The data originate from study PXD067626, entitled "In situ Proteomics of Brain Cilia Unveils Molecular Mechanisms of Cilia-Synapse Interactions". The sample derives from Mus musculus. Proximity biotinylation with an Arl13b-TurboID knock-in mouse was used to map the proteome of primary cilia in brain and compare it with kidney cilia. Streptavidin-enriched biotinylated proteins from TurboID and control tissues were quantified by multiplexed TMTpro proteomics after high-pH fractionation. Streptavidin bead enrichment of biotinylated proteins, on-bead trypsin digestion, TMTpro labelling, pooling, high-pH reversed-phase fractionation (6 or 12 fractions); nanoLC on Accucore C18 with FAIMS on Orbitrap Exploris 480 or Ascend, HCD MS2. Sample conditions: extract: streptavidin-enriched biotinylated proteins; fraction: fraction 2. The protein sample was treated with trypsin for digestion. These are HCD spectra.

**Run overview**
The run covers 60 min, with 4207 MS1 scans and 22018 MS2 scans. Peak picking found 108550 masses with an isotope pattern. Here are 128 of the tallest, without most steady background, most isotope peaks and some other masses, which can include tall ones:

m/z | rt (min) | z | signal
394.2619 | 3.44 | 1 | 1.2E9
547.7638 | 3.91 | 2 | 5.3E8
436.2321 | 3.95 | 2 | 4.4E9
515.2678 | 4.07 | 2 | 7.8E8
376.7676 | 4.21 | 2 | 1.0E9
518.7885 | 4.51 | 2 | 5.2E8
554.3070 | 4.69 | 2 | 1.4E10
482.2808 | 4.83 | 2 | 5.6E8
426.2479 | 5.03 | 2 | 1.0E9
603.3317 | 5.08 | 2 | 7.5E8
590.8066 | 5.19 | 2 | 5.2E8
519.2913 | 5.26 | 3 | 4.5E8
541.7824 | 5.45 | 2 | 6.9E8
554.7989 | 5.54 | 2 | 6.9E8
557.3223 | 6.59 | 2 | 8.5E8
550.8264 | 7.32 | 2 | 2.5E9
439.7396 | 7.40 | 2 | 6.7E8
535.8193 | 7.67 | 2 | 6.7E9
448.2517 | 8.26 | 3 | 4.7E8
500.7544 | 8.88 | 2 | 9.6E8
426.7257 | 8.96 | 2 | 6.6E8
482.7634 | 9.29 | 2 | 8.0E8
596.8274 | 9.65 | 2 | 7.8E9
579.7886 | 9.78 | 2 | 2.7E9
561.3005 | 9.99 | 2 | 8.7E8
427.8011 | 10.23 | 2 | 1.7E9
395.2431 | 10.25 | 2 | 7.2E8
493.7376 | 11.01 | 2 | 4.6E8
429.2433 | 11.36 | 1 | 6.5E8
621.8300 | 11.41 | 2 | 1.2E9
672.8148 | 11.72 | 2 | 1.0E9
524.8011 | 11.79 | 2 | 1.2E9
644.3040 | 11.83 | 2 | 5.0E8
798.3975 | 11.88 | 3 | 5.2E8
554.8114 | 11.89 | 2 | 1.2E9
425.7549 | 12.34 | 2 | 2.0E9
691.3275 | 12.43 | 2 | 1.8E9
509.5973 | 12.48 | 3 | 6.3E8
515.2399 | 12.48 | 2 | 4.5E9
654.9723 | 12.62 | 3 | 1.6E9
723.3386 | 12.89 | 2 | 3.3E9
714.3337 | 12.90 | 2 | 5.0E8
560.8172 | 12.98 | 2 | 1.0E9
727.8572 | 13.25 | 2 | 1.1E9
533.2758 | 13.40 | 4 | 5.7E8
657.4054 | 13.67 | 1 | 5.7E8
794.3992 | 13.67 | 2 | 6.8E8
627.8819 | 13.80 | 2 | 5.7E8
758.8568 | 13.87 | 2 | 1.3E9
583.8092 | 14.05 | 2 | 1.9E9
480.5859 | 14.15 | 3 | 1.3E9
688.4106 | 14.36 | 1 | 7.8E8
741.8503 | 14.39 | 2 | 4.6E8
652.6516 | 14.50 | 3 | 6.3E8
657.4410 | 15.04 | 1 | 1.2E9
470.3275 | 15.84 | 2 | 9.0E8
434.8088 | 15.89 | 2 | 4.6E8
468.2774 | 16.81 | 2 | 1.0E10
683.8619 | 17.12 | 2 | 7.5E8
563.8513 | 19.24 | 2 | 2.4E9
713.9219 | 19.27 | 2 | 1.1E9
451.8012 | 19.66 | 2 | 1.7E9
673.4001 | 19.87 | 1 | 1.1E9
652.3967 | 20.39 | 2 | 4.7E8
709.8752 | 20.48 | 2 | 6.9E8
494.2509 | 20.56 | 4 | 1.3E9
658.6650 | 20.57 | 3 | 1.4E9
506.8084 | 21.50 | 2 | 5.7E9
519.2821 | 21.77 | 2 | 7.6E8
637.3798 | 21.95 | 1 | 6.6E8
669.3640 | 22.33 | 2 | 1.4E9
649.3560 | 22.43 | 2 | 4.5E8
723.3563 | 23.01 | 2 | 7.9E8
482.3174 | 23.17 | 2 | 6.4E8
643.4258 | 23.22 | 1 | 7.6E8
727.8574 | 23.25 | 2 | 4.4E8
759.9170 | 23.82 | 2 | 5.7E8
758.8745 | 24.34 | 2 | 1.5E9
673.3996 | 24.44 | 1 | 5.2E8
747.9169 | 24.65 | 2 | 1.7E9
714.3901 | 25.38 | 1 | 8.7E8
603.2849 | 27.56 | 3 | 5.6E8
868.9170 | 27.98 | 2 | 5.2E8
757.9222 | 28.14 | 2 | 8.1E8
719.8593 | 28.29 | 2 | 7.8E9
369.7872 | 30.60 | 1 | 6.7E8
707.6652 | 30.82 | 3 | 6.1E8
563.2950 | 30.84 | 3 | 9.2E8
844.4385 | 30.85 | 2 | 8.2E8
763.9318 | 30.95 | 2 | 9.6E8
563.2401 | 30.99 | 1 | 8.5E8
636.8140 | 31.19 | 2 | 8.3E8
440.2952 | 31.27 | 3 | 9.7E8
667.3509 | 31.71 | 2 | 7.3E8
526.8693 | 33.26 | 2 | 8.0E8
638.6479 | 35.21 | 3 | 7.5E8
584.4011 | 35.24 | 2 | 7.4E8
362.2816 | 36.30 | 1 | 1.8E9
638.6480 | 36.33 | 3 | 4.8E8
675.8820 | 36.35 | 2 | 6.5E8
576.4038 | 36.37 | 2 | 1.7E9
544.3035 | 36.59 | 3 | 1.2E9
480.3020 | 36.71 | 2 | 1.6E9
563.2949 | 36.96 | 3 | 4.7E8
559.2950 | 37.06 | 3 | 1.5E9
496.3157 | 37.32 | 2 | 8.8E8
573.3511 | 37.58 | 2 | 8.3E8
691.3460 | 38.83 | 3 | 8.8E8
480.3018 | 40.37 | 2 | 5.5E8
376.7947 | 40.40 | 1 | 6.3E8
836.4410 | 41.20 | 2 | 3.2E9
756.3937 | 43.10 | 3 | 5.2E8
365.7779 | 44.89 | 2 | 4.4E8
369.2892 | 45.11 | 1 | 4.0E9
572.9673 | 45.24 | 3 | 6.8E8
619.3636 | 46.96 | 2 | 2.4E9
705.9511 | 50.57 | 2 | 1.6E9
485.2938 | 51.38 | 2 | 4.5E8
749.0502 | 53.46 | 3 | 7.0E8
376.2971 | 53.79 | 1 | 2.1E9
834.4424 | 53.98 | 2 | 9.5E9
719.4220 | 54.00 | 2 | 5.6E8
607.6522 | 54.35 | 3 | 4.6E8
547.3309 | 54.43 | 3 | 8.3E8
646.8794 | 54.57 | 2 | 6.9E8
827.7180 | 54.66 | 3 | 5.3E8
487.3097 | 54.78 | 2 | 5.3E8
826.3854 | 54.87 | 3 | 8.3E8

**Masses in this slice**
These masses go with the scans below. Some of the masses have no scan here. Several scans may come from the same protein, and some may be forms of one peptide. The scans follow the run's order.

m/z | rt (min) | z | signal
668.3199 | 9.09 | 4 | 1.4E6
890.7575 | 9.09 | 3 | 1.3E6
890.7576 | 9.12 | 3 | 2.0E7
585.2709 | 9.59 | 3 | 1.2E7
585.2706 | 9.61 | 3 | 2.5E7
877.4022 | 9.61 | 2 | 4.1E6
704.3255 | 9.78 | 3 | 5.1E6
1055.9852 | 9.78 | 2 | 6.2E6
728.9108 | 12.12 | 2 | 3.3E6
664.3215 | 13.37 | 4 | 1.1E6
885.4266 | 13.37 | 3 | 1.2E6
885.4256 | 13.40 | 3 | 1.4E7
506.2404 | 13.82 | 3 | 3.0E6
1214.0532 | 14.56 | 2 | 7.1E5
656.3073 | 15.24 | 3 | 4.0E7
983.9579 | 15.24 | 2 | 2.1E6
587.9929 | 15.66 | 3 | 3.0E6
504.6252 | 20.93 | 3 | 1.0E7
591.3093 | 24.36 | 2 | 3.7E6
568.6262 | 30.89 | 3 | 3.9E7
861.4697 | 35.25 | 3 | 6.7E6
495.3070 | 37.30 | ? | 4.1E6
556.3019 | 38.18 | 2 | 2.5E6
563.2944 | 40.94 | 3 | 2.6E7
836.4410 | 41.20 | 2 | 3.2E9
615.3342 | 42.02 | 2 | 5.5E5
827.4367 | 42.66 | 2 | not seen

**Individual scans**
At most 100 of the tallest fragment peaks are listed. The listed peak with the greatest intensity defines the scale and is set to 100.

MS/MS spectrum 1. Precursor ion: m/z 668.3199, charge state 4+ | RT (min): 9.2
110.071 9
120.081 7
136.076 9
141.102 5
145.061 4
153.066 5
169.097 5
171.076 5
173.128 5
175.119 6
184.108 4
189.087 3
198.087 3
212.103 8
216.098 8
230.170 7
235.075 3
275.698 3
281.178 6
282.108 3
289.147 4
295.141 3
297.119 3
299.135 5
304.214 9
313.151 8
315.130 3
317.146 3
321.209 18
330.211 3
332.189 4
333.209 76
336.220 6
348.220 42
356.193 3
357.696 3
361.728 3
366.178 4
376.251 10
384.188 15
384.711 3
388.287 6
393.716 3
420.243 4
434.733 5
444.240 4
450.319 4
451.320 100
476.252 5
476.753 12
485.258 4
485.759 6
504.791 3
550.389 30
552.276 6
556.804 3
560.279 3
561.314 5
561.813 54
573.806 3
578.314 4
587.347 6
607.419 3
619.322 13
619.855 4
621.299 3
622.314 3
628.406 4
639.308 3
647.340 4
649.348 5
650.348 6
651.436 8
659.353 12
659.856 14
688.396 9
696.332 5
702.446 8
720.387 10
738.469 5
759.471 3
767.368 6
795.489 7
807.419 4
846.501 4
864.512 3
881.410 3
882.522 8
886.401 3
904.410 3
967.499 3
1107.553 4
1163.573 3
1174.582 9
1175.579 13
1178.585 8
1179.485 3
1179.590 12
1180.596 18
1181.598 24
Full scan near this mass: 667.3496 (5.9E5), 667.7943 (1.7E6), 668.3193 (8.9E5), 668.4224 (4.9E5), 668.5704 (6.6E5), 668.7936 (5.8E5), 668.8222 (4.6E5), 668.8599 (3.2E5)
Fragment matches:
451.32: y1
550.39: y2
275.70: y2++
651.44: y3
738.47: y4
795.49: y5
882.52: y6
169.10: b2
384.19: b4
552.28: b6
639.31: b7
696.33: b8
767.37: b9
881.41: b10
864.51: y6-H2O
366.18: b4-H2O
621.30: b7-H2O
141.10: a2
356.19: a4
198.09: int. ASG-H2O
216.10: int. ASG
295.14: int. PNT-H2O
299.14: int. SQT-H2O
313.15: int. PNT
317.15: int. SQT
ID: APNTPASGANGDGSM[Oxidation]SQTQSGSTVK[TMTpro] 99%
Protein: Protease 1 (P15636, Achromobacter lyticus), a common contaminant

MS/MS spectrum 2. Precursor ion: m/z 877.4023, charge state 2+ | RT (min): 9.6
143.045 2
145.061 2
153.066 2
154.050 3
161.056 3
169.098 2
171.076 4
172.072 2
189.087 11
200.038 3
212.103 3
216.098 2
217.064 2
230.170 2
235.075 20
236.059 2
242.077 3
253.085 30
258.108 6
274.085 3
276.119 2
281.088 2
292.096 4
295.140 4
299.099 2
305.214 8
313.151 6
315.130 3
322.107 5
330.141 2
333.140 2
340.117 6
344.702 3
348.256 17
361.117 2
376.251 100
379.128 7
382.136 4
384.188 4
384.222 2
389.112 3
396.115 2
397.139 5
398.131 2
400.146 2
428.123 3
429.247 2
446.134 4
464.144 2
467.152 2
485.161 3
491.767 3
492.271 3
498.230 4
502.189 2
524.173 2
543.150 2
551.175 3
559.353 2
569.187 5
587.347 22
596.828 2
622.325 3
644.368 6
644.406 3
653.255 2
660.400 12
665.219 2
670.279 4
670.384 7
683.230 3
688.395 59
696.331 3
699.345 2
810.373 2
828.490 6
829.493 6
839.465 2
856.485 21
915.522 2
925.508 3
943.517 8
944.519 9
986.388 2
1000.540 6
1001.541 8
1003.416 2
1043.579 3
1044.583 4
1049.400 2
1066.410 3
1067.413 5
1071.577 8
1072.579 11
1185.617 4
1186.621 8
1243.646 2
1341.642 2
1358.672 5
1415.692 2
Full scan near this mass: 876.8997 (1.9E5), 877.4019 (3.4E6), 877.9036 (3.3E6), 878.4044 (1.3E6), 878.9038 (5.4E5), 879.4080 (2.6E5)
Fragment matches:
253.09: y2
340.12: y3
397.14: y4
569.19: y6
683.23: y7
1066.41: y12
376.25: b1
587.35: b3
688.40: b4
856.49: b6
943.52: b7
1000.54: b8
1071.58: b9
1185.62: b10
189.09: y2-CH4SO
235.08: y2-H2O
276.12: y3-CH4SO
322.11: y3-H2O
333.14: y4-CH4SO
379.13: y4-H2O
551.18: y6-H2O
665.22: y7-H2O
670.38: b4-H2O
839.47: b6-NH3
925.51: b7-H2O
348.26: a1
559.35: a3
660.40: a4
828.49: a6
915.52: a7
1043.58: a9
145.06: int. SG
169.10: int. PA
172.07: int. NG
212.10: int. PN
216.10: int. NT
274.09: int. GSM[Oxidation]-H2O
292.10: int. GSM[Oxidation]
295.14: int. PNT-H2O
313.15: int. PNT
330.14: int. SGAN
384.19: int. NTPA
498.23: int. PASGAN
305.21: tag ion
829.49: a6 M+1
944.52: b7 M+1
ID: [TMTpro]-APNTPASGANGDGSM[Oxidation]S 99%
Protein: Protease 1 (P15636, Achromobacter lyticus), a common contaminant

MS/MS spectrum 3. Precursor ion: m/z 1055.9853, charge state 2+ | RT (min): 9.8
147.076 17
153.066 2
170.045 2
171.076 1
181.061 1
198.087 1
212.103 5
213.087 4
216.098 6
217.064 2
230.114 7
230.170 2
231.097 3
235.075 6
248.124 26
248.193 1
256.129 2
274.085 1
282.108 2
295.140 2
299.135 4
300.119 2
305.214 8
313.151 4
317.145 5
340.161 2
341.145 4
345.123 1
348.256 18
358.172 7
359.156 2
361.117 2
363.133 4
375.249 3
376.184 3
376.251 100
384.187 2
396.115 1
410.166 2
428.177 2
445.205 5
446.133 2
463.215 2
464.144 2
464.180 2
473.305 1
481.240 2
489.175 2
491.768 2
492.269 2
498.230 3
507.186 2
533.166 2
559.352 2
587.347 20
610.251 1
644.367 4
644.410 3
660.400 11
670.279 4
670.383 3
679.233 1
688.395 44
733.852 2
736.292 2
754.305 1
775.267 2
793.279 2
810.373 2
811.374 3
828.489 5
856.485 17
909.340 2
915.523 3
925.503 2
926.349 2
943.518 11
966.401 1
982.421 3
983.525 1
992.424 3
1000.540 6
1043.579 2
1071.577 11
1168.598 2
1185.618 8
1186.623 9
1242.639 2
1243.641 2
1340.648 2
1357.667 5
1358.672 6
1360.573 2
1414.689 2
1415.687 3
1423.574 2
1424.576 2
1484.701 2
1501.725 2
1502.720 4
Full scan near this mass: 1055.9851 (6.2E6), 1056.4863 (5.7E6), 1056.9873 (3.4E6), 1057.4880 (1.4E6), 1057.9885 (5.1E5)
Compared with scan 2, this peptide measures about 357.17 Da heavier. Shared peaks include that scan's b1, b3, b4, b6, b7, b8, b9 and b10. Shifted by that mass: that scan's y2 to 610.25 (y5 here), y4 to 754.31 (y7 here), y6 to 926.35 (y9 here), y12 to 1423.57 (y15 here).
Fragment matches:
147.08: y1
248.12: y2
376.18: y3
463.22: y4
610.25: y5
754.31: y7
926.35: y9
1423.57: y15
376.25: b1
473.31: b2
587.35: b3
688.40: b4
856.49: b6
943.52: b7
1000.54: b8
1071.58: b9
1185.62: b10
1242.64: b11
1357.67: b12
1414.69: b13
1501.73: b14
230.11: y2-H2O
231.10: y2-NH3
358.17: y3-H2O
359.16: y3-NH3
445.21: y4-H2O
736.29: y7-H2O
670.38: b4-H2O
925.50: b7-H2O
1168.60: b10-NH3
1340.65: b12-NH3
1484.70: b14-NH3
348.26: a1
559.35: a3
660.40: a4
828.49: a6
915.52: a7
1043.58: a9
198.09: int. NT-H2O
212.10: int. PN
216.10: int. NT
217.06: int. SM[Oxidation]-H2O
235.08: int. SM[Oxidation]
256.13: int. PAS
295.14: int. PNT-H2O
299.14: int. SQT-H2O
313.15: int. PNT
317.15: int. SQT
345.12: int. M[Oxidation]SQ-H2O
363.13: int. M[Oxidation]SQ
384.19: int. NTPA
464.18: int. M[Oxidation]SQT
481.24: int. PNTPA
498.23: int. PASGAN
305.21: tag ion
1186.62: b10 M+1
1243.64: b11 M+1
1358.67: b12 M+1
1415.69: b13 M+1
1424.58: y15 M+1
ID: [TMTpro]-APNTPASGANGDGSM[Oxidation]SQTQ 99%
Protein: Protease 1 (P15636, Achromobacter lyticus), a common contaminant

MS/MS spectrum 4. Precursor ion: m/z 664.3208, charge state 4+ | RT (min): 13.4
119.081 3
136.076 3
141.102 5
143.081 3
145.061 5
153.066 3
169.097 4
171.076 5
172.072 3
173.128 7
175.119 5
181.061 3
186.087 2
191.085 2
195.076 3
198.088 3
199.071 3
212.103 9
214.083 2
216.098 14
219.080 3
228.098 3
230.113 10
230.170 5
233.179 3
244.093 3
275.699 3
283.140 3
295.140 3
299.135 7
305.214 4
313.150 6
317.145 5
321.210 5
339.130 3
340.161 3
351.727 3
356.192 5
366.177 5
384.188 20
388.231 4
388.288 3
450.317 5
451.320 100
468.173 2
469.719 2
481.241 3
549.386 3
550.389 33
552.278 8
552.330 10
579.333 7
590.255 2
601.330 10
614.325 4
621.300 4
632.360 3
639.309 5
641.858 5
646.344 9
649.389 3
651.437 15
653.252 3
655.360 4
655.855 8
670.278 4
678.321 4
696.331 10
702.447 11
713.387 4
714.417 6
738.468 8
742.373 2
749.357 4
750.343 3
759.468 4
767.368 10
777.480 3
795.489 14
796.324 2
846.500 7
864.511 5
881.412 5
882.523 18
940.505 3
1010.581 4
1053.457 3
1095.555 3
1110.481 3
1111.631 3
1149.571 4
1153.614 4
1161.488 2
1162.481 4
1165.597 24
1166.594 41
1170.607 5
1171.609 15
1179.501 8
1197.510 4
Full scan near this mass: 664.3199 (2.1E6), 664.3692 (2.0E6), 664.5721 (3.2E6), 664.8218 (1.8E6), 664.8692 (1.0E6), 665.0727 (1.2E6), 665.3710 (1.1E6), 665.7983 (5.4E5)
Against scan 1, the neutral mass is about 16.00 Da lighter. Recurring here: that scan's b10, y1, y2, y2++, y3, y4, y5 and y6.
Fragment matches:
451.32: y1
550.39: y2
275.70: y2++
651.44: y3
738.47: y4
795.49: y5
882.52: y6
1010.58: y7
1111.63: y8
169.10: b2
283.14: b3
384.19: b4
481.24: b5
552.28: b6
639.31: b7
696.33: b8
767.37: b9
881.41: b10
1053.46: b12
1110.48: b13
1197.51: b14
777.48: y5-H2O
864.51: y6-H2O
366.18: b4-H2O
621.30: b7-H2O
678.32: b8-H2O
749.36: b9-H2O
750.34: b9-NH3
1179.50: b14-H2O
141.10: a2
356.19: a4
145.06: int. SG
172.07: int. NG
186.09: int. AN
191.09: int. SM-CO
198.09: int. NT-H2O
212.10: int. PN
216.10: int. NT
219.08: int. SM
230.11: int. QT
295.14: int. PNT-H2O
299.14: int. SQT-H2O
313.15: int. PNT
317.15: int. SQT
305.21: tag ion
ID: APNTPASGANGDGSMSQTQSGSTVK[TMTpro] 99%
Protein: Protease 1 (P15636, Achromobacter lyticus), a common contaminant

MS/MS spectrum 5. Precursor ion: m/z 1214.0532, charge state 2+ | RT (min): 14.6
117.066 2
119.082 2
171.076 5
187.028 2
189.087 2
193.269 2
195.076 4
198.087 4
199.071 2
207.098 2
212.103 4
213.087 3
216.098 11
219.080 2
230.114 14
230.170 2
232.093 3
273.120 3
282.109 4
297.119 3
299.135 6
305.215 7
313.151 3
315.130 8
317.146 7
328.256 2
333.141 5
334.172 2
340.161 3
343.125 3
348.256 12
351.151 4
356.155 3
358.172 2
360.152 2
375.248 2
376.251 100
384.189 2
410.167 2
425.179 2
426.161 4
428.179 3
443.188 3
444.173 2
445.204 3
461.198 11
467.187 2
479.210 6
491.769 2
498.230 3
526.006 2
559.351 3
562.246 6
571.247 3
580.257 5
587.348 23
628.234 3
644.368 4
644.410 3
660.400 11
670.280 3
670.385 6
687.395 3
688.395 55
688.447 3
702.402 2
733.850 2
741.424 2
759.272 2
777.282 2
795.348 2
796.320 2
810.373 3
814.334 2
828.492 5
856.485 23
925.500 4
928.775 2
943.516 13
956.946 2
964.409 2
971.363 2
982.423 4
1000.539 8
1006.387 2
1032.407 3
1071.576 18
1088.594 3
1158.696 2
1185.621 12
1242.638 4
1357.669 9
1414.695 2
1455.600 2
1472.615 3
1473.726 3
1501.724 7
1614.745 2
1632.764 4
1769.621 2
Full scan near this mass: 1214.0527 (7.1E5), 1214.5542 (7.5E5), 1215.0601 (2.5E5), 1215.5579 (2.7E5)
Compared with scan 3, the neutral mass is about 316.14 Da heavier. The peaks in common include that scan's b7, b8, b9, b10, b11, b12, b13 and b14.
Fragment matches:
207.10: y2
351.15: y4
479.21: y5
580.26: y6
795.35: y8
376.25: b1
587.35: b3
688.40: b4
856.49: b6
943.52: b7
1000.54: b8
1071.58: b9
1185.62: b10
1242.64: b11
1357.67: b12
1414.70: b13
1501.72: b14
1632.76: b15
189.09: y2-H2O
333.14: y4-H2O
461.20: y5-H2O
562.25: y6-H2O
670.39: b4-H2O
925.50: b7-H2O
1614.75: b15-H2O
348.26: a1
559.35: a3
660.40: a4
828.49: a6
1473.73: a14
198.09: int. NT-H2O
212.10: int. PN
216.10: int. NT
219.08: int. SM
230.11: int. QT
232.09: int. SGS
273.12: int. QSG
299.14: int. SQT-H2O
313.15: int. PNT
317.15: int. SQT
340.16: int. QTQ-H2O
358.17: int. QTQ
360.15: int. QSGS
384.19: int. NTPA
445.20: int. SQTQ
498.23: int. PASGAN
305.22: tag ion
ID: [TMTpro]-APNTPASGANGDGSMSQTQSGST 99%
Protein: Protease 1 (P15636, Achromobacter lyticus), a common contaminant

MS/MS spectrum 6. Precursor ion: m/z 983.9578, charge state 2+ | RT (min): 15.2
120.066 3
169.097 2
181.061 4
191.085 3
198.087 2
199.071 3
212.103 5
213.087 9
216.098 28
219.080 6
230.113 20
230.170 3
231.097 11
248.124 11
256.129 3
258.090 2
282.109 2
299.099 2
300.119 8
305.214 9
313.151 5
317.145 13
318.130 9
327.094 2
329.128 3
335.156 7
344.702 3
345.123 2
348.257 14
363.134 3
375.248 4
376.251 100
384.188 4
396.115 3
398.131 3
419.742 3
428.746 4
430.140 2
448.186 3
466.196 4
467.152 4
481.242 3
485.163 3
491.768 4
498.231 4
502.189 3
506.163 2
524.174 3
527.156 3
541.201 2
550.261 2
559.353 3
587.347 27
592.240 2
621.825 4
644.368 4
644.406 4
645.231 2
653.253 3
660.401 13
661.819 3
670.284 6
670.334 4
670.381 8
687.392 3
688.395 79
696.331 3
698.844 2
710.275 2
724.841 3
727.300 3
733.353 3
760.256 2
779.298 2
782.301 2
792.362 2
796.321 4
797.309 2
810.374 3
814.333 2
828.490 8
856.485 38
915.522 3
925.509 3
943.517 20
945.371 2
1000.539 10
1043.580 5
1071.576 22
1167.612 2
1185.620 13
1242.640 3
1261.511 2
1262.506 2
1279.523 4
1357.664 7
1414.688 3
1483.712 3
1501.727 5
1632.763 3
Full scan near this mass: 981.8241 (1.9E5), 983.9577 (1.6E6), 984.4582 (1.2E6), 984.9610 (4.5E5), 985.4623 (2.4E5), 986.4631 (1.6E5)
Against scan 5, this peptide measures about 460.19 Da lighter. Shared peaks include that scan's b8, b9, b10, b11, b12, b13, b14 and b15. Shifted by that mass: scan 5's y6 to 120.07 (y1 here), y8 to 335.16 (y3 here).
Fragment matches:
120.07: y1
248.12: y2
335.16: y3
466.20: y4
782.30: y8
1279.52: y14
376.25: b1
587.35: b3
688.40: b4
856.49: b6
943.52: b7
1000.54: b8
1071.58: b9
1185.62: b10
1242.64: b11
1357.66: b12
1414.69: b13
1501.73: b14
1632.76: b15
230.11: y2-H2O
231.10: y2-NH3
317.15: y3-H2O
318.13: y3-NH3
448.19: y4-H2O
592.24: y6-H2O
1261.51: y14-H2O
1262.51: y14-NH3
670.38: b4-H2O
925.51: b7-H2O
1167.61: b10-H2O
1483.71: b14-H2O
348.26: a1
559.35: a3
660.40: a4
828.49: a6
915.52: a7
1043.58: a9
169.10: int. PA
191.09: int. SM-CO
198.09: int. NT-H2O
212.10: int. PN
216.10: int. NT
219.08: int. SM
256.13: int. PAS
313.15: int. PNT
363.13: int. GSMS
384.19: int. NTPA
481.24: int. PNTPA
498.23: int. PASGAN
305.21: tag ion
ID: [TMTpro]-APNTPASGANGDGSMSQT 99%
Protein: Protease 1 (P15636, Achromobacter lyticus), a common contaminant

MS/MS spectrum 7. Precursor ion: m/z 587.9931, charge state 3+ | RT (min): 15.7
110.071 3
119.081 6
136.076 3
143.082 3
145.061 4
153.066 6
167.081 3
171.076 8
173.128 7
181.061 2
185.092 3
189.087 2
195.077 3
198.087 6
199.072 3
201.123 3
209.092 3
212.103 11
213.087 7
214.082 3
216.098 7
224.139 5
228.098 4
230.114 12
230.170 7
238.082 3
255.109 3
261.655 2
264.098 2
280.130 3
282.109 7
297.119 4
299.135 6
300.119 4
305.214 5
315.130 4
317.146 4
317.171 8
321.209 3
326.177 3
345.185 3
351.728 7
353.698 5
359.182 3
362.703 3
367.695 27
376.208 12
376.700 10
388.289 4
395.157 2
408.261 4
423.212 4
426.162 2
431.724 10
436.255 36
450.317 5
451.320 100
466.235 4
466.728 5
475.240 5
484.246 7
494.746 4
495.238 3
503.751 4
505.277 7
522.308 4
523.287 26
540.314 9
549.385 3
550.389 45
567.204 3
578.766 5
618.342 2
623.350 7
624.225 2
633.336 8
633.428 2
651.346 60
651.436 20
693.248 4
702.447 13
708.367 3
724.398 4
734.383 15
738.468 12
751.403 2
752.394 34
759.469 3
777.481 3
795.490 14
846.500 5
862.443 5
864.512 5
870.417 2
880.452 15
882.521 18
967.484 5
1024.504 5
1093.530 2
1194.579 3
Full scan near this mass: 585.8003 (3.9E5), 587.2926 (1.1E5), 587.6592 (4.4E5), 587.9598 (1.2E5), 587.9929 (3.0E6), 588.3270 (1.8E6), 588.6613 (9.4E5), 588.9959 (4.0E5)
Compared with scan 4, the neutral mass is about 892.30 Da lighter. The peaks in common include that scan's y1, y2, y3, y4, y5 and y6.
Fragment matches:
451.32: y1
550.39: y2
651.44: y3
738.47: y4
795.49: y5
882.52: y6
436.26: b1
523.29: b2
651.35: b3
752.39: b4
880.45: b5
967.48: b6
1024.50: b7
633.43: y3-H2O
777.48: y5-H2O
864.51: y6-H2O
505.28: b2-H2O
633.34: b3-H2O
734.38: b4-H2O
862.44: b5-H2O
1093.53: b8-H2O
1194.58: b9-H2O
408.26: a1
623.35: a3
724.40: a4
145.06: int. SG
171.08: int. ST-H2O
173.13: int. TV-CO
189.09: int. ST
198.09: int. SQ-H2O
201.12: int. TV
212.10: int. QT-H2O
216.10: int. SQ
230.11: int. QT
299.14: int. SQT-H2O
317.15: int. SQT
305.21: tag ion
ID: [TMTpro]-MSQTQSGSTVK[TMTpro] 99%
Protein: Protease 1 (P15636, Achromobacter lyticus), a common contaminant

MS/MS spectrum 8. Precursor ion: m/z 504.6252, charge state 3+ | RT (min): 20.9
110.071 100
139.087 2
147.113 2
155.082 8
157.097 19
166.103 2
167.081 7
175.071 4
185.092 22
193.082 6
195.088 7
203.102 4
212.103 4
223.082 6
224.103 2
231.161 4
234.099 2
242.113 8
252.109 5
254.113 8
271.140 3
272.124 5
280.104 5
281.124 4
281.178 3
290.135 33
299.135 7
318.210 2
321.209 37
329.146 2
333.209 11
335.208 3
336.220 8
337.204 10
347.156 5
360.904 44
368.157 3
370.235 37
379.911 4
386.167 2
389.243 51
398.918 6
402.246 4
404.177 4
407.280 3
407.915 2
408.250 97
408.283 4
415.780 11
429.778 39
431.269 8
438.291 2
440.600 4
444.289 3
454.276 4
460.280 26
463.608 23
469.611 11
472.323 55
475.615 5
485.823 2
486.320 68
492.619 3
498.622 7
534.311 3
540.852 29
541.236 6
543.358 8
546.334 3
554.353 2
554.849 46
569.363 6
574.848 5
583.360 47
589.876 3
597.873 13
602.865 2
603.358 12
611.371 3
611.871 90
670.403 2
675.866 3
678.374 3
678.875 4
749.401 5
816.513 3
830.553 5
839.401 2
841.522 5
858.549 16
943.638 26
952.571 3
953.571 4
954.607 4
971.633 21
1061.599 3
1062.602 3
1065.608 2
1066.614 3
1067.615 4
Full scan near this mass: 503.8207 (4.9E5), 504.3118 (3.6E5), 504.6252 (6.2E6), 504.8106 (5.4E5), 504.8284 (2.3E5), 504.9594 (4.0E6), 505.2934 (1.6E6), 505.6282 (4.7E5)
Fragment matches:
193.08: y2
290.14: y3
347.16: y4
404.18: y5
541.24: y6
839.40: y9
231.16: b1++
858.55: b5
429.78: b5++
971.63: b6
486.32: b6++
554.85: b7++
583.36: b8++
611.87: b9++
175.07: y2-H2O
272.12: y3-H2O
329.15: y4-H2O
386.17: y5-H2O
543.36: b2-NH3
841.52: b5-NH3
954.61: b6-NH3
546.33: b7-NH3++
574.85: b8-NH3++
602.87: b9-H2O++
603.36: b9-NH3++
830.55: a5
943.64: a6
498.62: precursor-H2O+++
155.08: int. GP
157.10: int. PS-CO
167.08: int. PS-H2O
185.09: int. PS
195.09: int. HG
212.10: int. GGP
224.10: int. GPS-H2O
242.11: int. GPS
252.11: int. HGG
299.14: int. GGPS
110.07: imm H
ID: [TMTpro]-RVLGQLHGGPSS 99%
Protein: Protease 1 (P15636, Achromobacter lyticus), a common contaminant

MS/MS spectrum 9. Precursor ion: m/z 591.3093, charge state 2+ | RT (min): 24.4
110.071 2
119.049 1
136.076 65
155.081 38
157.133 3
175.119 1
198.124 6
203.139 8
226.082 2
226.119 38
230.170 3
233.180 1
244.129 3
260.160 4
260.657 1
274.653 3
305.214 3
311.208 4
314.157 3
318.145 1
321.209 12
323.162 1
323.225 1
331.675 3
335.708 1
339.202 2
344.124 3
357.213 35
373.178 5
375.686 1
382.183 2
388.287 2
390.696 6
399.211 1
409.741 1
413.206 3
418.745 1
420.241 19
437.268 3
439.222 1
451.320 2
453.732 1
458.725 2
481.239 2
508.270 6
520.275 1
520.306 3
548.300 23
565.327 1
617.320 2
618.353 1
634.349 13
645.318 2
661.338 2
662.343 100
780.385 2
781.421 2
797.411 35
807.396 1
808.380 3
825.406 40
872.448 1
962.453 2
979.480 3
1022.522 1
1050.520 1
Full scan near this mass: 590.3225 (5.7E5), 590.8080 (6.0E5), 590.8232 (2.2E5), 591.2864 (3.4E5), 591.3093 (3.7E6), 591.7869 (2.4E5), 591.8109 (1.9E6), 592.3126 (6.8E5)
Fragment matches:
203.14: y2
260.16: y3
357.21: y4
520.28: y5
420.24: b1
548.30: b2
662.34: b3
825.41: b4
979.48: b6
1050.52: b7
339.20: y4-H2O
645.32: b3-NH3
807.40: b4-H2O
808.38: b4-NH3
962.45: b6-NH3
520.31: a2
634.35: a3
797.41: a4
1022.52: a7
155.08: int. PG
226.12: int. PGA
318.15: int. YPG
136.08: imm Y
305.21: tag ion
ID: [TMTpro]-DQNYPGAI 99%
Protein: Protease 1 (P15636, Achromobacter lyticus), a common contaminant

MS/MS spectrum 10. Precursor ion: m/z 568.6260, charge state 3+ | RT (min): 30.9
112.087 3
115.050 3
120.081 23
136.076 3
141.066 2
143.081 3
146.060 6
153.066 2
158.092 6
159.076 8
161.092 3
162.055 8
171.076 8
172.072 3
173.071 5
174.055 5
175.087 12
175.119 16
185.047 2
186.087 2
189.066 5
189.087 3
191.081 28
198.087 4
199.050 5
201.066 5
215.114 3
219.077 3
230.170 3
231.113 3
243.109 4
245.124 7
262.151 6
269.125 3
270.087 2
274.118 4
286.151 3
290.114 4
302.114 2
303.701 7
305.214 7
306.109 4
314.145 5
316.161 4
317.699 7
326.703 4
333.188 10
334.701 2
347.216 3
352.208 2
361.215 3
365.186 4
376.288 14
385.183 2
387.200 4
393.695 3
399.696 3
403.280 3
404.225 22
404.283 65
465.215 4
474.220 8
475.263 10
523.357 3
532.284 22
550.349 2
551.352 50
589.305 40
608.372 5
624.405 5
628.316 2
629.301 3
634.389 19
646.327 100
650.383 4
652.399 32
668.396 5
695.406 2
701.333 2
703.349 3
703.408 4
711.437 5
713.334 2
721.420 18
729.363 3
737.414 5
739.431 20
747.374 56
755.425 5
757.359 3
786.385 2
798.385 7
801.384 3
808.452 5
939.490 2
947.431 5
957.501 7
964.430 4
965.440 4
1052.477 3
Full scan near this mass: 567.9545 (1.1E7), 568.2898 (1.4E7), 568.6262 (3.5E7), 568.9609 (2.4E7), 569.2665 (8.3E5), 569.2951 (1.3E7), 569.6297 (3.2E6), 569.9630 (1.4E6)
Fragment matches:
175.12: y1
262.15: y2
333.19: y3
404.23: y4
475.26: y5
532.28: y6
589.31: y7
646.33: y8
747.37: y9
965.44: y10
1052.48: y11
404.28: b1
551.35: b2
652.40: b3
739.43: b4
957.50: b5
158.09: y1-NH3
245.12: y2-NH3
316.16: y3-NH3
387.20: y4-NH3
286.15: y7-H2O++
628.32: y8-H2O
629.30: y8-NH3
729.36: y9-H2O
365.19: y9-H2O++
947.43: y10-H2O
474.22: y10-H2O++
634.39: b3-H2O
721.42: b4-H2O
939.49: b5-H2O
376.29: a1
523.36: a2
624.41: a3
711.44: a4
115.05: int. GG
141.07: int. TG-H2O
143.08: int. AA
159.08: int. TG
161.09: int. TS-CO
171.08: int. TS-H2O
172.07: int. GGG
186.09: int. GGA
189.09: int. TS
243.11: int. GGGA
306.11: int. SW[Dioxidation]
112.09: imm R-NH3
120.08: imm F
305.21: tag ion
ID: [TMTpro]-VFTSW[Dioxidation]TGGGAAASR 90%
Protein: Protease 1 (P15636, Achromobacter lyticus), a common contaminant

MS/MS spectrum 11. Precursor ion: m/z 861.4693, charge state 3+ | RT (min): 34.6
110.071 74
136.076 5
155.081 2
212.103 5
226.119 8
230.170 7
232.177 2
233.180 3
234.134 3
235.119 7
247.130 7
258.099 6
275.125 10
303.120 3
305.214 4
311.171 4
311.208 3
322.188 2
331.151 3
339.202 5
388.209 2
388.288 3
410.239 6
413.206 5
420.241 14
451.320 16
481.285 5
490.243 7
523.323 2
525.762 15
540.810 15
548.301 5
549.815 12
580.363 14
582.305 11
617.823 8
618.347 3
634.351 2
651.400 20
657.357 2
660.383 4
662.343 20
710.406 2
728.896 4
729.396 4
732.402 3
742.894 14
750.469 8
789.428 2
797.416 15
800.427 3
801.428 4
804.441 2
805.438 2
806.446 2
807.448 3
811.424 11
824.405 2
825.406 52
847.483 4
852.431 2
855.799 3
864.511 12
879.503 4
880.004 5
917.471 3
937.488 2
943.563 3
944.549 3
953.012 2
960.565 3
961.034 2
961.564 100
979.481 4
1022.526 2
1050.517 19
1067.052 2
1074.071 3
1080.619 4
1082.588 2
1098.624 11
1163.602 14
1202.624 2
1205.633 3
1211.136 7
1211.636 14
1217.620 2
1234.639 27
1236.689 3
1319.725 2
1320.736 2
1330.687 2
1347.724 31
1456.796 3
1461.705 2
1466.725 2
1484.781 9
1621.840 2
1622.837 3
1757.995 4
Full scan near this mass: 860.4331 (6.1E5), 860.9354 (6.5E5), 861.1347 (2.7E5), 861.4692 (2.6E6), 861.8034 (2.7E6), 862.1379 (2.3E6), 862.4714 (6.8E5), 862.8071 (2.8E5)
Relative to scan 9, the neutral mass is about 1400.78 Da heavier. Recurring here: scan 9's b1, b2, b3, b4, b6 and b7. Moved by the same mass: that scan's y4 to 1758.00 (y14 here).
Fragment matches:
451.32: y1
580.36: y2
651.40: y3
750.47: y4
864.51: y5
961.56: y6
481.29: y6++
1098.62: y7
549.82: y7++
618.35: y8++
710.41: y10++
1758.00: y14
879.50: y14++
961.03: y15++
420.24: b1
548.30: b2
662.34: b3
825.41: b4
979.48: b6
1050.52: b7
1163.60: b8
1234.64: b9
1347.72: b10
1484.78: b11
742.89: b11++
1621.84: b12
811.42: b12++
847.48: y5-NH3
1080.62: y7-H2O
540.81: y7-H2O++
1217.62: b9-NH3
1330.69: b10-NH3
634.35: a3
797.42: a4
1022.53: a7
1319.73: a10
1456.80: a11
855.80: precursor-NH3+++
155.08: int. PG
212.10: int. PN
226.12: int. PGA
235.12: int. HP
247.13: int. HH-CO
275.13: int. HH
311.17: int. PNV
322.19: int. AIH
339.20: int. PGAI
388.21: int. IHH
410.24: int. PGAIA
523.32: int. PGAIAI
110.07: imm H
136.08: imm Y
305.21: tag ion
880.00: y14++ M+1
1320.74: a10 M+1
1622.84: b12 M+1
ID: [TMTpro]-DQNYPGAIAIHHPNVAEK[TMTpro] 99%
Protein: Protease 1 (P15636, Achromobacter lyticus), a common contaminant

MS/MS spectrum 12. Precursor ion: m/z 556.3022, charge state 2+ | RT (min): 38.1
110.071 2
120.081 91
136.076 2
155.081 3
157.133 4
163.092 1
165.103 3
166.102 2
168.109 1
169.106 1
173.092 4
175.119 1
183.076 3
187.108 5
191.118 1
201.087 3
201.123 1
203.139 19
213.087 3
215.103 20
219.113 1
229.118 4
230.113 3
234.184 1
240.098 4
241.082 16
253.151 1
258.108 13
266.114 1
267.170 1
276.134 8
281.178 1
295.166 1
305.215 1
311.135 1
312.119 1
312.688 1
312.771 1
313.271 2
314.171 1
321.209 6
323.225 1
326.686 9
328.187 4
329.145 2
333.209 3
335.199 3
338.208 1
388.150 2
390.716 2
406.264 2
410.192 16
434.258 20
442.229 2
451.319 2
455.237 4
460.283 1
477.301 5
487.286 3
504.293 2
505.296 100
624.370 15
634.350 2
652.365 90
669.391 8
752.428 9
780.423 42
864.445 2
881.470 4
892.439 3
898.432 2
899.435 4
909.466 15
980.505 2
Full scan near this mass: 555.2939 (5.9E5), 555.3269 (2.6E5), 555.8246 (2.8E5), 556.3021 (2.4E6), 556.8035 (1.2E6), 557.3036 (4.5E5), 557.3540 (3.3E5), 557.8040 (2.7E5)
Fragment matches:
203.14: y2
434.26: b1
505.30: b2
652.37: b3
780.42: b4
909.47: b5
980.51: b6
314.17: y3-H2O
442.23: y4-H2O
487.29: b2-H2O
634.35: b3-H2O
892.44: b5-NH3
406.26: a1
477.30: a2
624.37: a3
752.43: a4
881.47: a5
173.09: int. EA-CO
183.08: int. EA-H2O
191.12: int. AF-CO
201.09: int. EA
219.11: int. AF
230.11: int. QE-CO
240.10: int. QE-H2O
258.11: int. QE
276.13: int. FQ
311.14: int. QEA-H2O
329.15: int. QEA
120.08: imm F
305.22: tag ion
ID: [TMTpro]-EAFQEAL 99%
Protein: Thioredoxin (Txn, P10639)

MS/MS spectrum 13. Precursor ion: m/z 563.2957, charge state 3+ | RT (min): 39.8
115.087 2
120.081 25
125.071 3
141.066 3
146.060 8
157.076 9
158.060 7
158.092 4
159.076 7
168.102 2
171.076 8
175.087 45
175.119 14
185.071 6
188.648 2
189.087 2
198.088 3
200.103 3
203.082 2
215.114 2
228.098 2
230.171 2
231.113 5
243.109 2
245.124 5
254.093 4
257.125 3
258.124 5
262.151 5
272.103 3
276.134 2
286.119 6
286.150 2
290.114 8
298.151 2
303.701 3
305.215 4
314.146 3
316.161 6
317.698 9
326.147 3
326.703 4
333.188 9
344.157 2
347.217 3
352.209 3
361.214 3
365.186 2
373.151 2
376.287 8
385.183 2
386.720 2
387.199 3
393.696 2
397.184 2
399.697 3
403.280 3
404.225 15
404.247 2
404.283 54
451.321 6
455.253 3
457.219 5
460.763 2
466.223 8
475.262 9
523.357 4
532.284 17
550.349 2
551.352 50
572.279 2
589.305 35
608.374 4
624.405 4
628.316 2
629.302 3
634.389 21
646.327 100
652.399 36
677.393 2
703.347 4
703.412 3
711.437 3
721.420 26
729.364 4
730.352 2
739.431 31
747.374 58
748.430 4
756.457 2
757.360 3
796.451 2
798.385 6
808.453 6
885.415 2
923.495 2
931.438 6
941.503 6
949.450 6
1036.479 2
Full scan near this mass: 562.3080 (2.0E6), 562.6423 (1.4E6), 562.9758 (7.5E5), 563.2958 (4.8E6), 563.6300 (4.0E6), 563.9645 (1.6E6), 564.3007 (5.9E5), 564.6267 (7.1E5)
Against scan 10, this peptide measures about 15.99 Da lighter. Recurring here: scan 10's y2, y3, y4, y5, y6, y7, y8 and y9. Moved by the same mass: that scan's b5 to 941.50, y10 to 949.45, y11 to 1036.48.
Fragment matches:
175.12: y1
262.15: y2
333.19: y3
404.23: y4
475.26: y5
532.28: y6
589.31: y7
646.33: y8
747.37: y9
949.45: y10
1036.48: y11
404.28: b1
551.35: b2
652.40: b3
739.43: b4
941.50: b5
158.09: y1-NH3
245.12: y2-NH3
316.16: y3-NH3
387.20: y4-NH3
572.28: y7-NH3
286.15: y7-H2O++
628.32: y8-H2O
629.30: y8-NH3
729.36: y9-H2O
730.35: y9-NH3
365.19: y9-H2O++
931.44: y10-H2O
466.22: y10-H2O++
634.39: b3-H2O
721.42: b4-H2O
923.50: b5-H2O
376.29: a1
523.36: a2
624.41: a3
711.44: a4
141.07: int. TG-H2O
159.08: int. TG
171.08: int. TS-H2O
189.09: int. TS
200.10: int. GAA
243.11: int. GGGA
257.13: int. GGAA
272.10: int. SW[Oxidation]-H2O
290.11: int. SW[Oxidation]
120.08: imm F
305.22: tag ion
ID: [TMTpro]-VFTSW[Oxidation]TGGGAAASR 90%
Protein: Protease 1 (P15636, Achromobacter lyticus), a common contaminant

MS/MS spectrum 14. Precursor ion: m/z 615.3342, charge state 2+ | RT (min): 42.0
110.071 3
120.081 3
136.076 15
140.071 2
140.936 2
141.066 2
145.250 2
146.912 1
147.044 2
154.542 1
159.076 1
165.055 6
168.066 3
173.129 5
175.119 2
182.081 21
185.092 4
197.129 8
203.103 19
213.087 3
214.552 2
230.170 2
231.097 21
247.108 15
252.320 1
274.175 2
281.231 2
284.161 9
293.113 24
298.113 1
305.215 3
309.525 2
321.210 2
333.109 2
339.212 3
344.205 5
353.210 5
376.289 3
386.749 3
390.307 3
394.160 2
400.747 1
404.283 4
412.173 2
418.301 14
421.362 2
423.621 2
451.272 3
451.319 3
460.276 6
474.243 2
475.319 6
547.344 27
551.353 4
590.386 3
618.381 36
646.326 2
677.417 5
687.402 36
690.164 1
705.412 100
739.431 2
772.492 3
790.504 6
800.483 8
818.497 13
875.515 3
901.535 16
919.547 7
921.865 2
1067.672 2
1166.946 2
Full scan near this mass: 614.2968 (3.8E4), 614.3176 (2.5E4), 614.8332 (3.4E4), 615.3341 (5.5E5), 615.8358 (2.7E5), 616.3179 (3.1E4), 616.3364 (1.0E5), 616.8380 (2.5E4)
Fragment matches:
182.08: y1
412.17: y3
418.30: b1
547.34: b2
618.38: b3
705.41: b4
818.50: b5
919.55: b6
293.11: y2-H2O
394.16: y3-H2O
687.40: b4-H2O
800.48: b5-H2O
901.54: b6-H2O
390.31: a1
590.39: a3
677.42: a4
790.50: a5
141.07: int. AS-H2O
159.08: int. AS
203.10: int. TE-CO
213.09: int. TE-H2O
231.10: int. TE
136.08: imm Y
305.22: tag ion
ID: [TMTpro]-LEASITEY 99%
Protein: Thioredoxin (Txn, P10639)

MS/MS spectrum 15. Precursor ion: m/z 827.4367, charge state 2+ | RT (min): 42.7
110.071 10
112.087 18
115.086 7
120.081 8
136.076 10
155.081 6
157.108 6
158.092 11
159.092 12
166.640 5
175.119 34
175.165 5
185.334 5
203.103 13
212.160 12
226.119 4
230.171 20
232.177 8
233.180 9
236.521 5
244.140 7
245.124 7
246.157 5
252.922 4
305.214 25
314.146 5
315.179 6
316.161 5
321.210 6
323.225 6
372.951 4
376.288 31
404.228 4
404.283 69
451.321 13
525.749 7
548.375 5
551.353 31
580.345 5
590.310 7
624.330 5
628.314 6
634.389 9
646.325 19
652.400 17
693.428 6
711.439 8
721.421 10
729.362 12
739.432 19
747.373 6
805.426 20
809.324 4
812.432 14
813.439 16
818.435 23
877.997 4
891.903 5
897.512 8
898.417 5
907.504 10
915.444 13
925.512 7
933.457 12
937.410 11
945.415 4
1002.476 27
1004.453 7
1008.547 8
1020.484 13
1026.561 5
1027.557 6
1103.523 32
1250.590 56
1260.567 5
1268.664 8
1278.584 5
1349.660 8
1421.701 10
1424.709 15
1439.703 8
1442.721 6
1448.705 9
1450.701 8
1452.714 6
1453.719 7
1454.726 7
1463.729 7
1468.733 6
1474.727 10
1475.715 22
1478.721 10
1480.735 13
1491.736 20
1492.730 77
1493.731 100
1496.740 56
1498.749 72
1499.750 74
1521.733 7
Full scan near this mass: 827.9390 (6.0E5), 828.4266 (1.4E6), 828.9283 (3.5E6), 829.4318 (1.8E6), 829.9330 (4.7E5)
Relative to scan 13, the neutral mass is about 34.01 Da lighter. Recurring here: that scan's b1, b2, b3, b4, y1, y4 and y8. Shifted by that mass: that scan's y10 to 915.44, y11 to 1002.48.
Fragment matches:
175.12: y1
404.23: y4
646.33: y8
729.36: y9
915.44: y10
1002.48: y11
1103.52: y12
1250.59: y13
404.28: b1
551.35: b2
652.40: b3
739.43: b4
925.51: b5
1008.55: b6
157.11: y1-H2O
158.09: y1-NH3
244.14: y2-H2O
245.12: y2-NH3
315.18: y3-H2O
316.16: y3-NH3
628.31: y8-H2O
898.42: y10-NH3
634.39: b3-H2O
721.42: b4-H2O
907.50: b5-H2O
376.29: a1
711.44: a4
897.51: a5
818.44: precursor-H2O++
112.09: imm R-NH3
120.08: imm F
159.09: imm W
305.21: tag ion
ID: [TMTpro]-VFTSWT[Dehydrated]GGGAAASR 80%
Protein: Protease 1 (P15636, Achromobacter lyticus), a common contaminant, if the peptide is right

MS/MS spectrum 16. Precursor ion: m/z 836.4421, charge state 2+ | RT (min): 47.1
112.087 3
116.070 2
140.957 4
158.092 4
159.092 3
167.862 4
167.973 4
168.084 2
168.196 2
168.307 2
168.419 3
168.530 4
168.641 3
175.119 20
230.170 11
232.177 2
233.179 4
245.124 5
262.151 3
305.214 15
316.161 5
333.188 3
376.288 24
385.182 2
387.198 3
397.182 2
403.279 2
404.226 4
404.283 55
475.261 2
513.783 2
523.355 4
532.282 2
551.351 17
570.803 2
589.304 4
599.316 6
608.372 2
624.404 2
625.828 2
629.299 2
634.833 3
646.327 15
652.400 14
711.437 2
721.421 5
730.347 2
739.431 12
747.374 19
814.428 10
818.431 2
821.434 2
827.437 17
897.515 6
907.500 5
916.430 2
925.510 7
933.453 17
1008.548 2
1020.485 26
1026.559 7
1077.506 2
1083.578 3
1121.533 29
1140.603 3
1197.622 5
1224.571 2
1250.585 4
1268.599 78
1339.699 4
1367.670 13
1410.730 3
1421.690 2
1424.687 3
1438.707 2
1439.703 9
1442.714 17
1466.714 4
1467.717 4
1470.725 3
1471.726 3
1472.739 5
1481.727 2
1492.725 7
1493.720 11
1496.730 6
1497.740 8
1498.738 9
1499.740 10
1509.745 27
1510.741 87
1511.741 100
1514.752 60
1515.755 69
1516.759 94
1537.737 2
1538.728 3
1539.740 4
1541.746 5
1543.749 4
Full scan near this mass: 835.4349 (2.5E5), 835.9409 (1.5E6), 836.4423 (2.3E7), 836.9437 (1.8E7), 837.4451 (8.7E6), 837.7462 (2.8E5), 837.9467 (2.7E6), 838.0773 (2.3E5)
Relative to scan 13, the neutral mass is about 16.00 Da lighter. Recurring here: scan 13's y2, y3, y4, y5, y6, y7, y8 and y9. Moved by the same mass: that scan's b5 to 925.51, y10 to 933.45, y11 to 1020.49.
Fragment matches:
175.12: y1
262.15: y2
333.19: y3
404.23: y4
475.26: y5
532.28: y6
589.30: y7
646.33: y8
747.37: y9
933.45: y10
1020.49: y11
1121.53: y12
1268.60: y13
404.28: b1
551.35: b2
652.40: b3
739.43: b4
925.51: b5
1026.56: b6
1083.58: b7
1140.60: b8
1197.62: b9
1339.70: b11
1410.73: b12
158.09: y1-NH3
245.12: y2-NH3
316.16: y3-NH3
387.20: y4-NH3
629.30: y8-NH3
730.35: y9-NH3
916.43: y10-NH3
1250.59: y13-H2O
721.42: b4-H2O
907.50: b5-H2O
1008.55: b6-H2O
376.29: a1
523.36: a2
624.40: a3
711.44: a4
897.52: a5
827.44: precursor-H2O++
112.09: imm R-NH3
159.09: imm W
305.21: tag ion
ID: [TMTpro]-VFTSWTGGGAAASR 99%
Protein: Protease 1 (P15636, Achromobacter lyticus), a common contaminant

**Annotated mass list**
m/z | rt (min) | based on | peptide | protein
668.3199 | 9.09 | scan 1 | APNTPASGANGDGSM[Oxidation]SQTQSGSTVK[TMTpro] | Protease 1 (P15636) of Achromobacter lyticus, a contaminant
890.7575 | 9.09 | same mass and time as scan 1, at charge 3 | APNTPASGANGDGSM[Oxidation]SQTQSGSTVK[TMTpro] | Protease 1 (P15636) of Achromobacter lyticus, a contaminant
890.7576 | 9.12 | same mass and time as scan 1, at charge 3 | APNTPASGANGDGSM[Oxidation]SQTQSGSTVK[TMTpro] | Protease 1 (P15636) of Achromobacter lyticus, a contaminant
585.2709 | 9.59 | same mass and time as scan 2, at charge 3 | [TMTpro]-APNTPASGANGDGSM[Oxidation]S | Protease 1 (P15636) of Achromobacter lyticus, a contaminant
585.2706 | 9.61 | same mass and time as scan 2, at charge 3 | [TMTpro]-APNTPASGANGDGSM[Oxidation]S | Protease 1 (P15636) of Achromobacter lyticus, a contaminant
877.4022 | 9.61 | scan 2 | [TMTpro]-APNTPASGANGDGSM[Oxidation]S | Protease 1 (P15636) of Achromobacter lyticus, a contaminant
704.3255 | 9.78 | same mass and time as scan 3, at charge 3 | [TMTpro]-APNTPASGANGDGSM[Oxidation]SQTQ | Protease 1 (P15636) of Achromobacter lyticus, a contaminant
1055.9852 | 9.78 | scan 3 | [TMTpro]-APNTPASGANGDGSM[Oxidation]SQTQ | Protease 1 (P15636) of Achromobacter lyticus, a contaminant
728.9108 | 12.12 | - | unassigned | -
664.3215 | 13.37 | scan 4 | APNTPASGANGDGSMSQTQSGSTVK[TMTpro] | Protease 1 (P15636) of Achromobacter lyticus, a contaminant
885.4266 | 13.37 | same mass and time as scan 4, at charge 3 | APNTPASGANGDGSMSQTQSGSTVK[TMTpro] | Protease 1 (P15636) of Achromobacter lyticus, a contaminant
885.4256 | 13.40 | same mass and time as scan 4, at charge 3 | APNTPASGANGDGSMSQTQSGSTVK[TMTpro] | Protease 1 (P15636) of Achromobacter lyticus, a contaminant
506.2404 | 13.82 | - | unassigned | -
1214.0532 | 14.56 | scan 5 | [TMTpro]-APNTPASGANGDGSMSQTQSGST | Protease 1 (P15636) of Achromobacter lyticus, a contaminant
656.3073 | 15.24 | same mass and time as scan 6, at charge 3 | [TMTpro]-APNTPASGANGDGSMSQT | Protease 1 (P15636) of Achromobacter lyticus, a contaminant
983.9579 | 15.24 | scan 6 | [TMTpro]-APNTPASGANGDGSMSQT | Protease 1 (P15636) of Achromobacter lyticus, a contaminant
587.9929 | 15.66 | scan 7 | [TMTpro]-MSQTQSGSTVK[TMTpro] | Protease 1 (P15636) of Achromobacter lyticus, a contaminant
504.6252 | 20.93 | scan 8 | [TMTpro]-RVLGQLHGGPSS | Protease 1 (P15636) of Achromobacter lyticus, a contaminant
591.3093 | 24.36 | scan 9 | [TMTpro]-DQNYPGAI | Protease 1 (P15636) of Achromobacter lyticus, a contaminant
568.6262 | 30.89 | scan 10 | [TMTpro]-VFTSW[Dioxidation]TGGGAAASR | Protease 1 (P15636) of Achromobacter lyticus, a contaminant
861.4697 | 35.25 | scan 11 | [TMTpro]-DQNYPGAIAIHHPNVAEK[TMTpro] | Protease 1 (P15636) of Achromobacter lyticus, a contaminant
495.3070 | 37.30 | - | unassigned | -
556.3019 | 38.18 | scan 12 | [TMTpro]-EAFQEAL | Txn
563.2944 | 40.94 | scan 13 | [TMTpro]-VFTSW[Oxidation]TGGGAAASR | Protease 1 (P15636) of Achromobacter lyticus, a contaminant
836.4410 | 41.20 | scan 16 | [TMTpro]-VFTSWTGGGAAASR | Protease 1 (P15636) of Achromobacter lyticus, a contaminant
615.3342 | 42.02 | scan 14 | [TMTpro]-LEASITEY | Txn
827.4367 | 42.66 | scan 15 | [TMTpro]-VFTSWT[Dehydrated]GGGAAASR (uncertain) | Protease 1 (P15636) of Achromobacter lyticus, a contaminant, if the peptide is right

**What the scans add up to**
- Scans 1, 2, 3, 4, 5, 6, 7, 8, 9, 10, 11, 13 and 16: 10 peptides of Protease 1 (P15636, Achromobacter lyticus), a common contaminant. These scans cover residues 287-311, 343-360, 409-420 and 435-448 of its 653 residues. Scan 15 may belong here too.
- Scans 12 and 14: 2 peptides of Thioredoxin (Txn, P10639). These scans cover residues 9-15 and 97-104 of its 105 residues.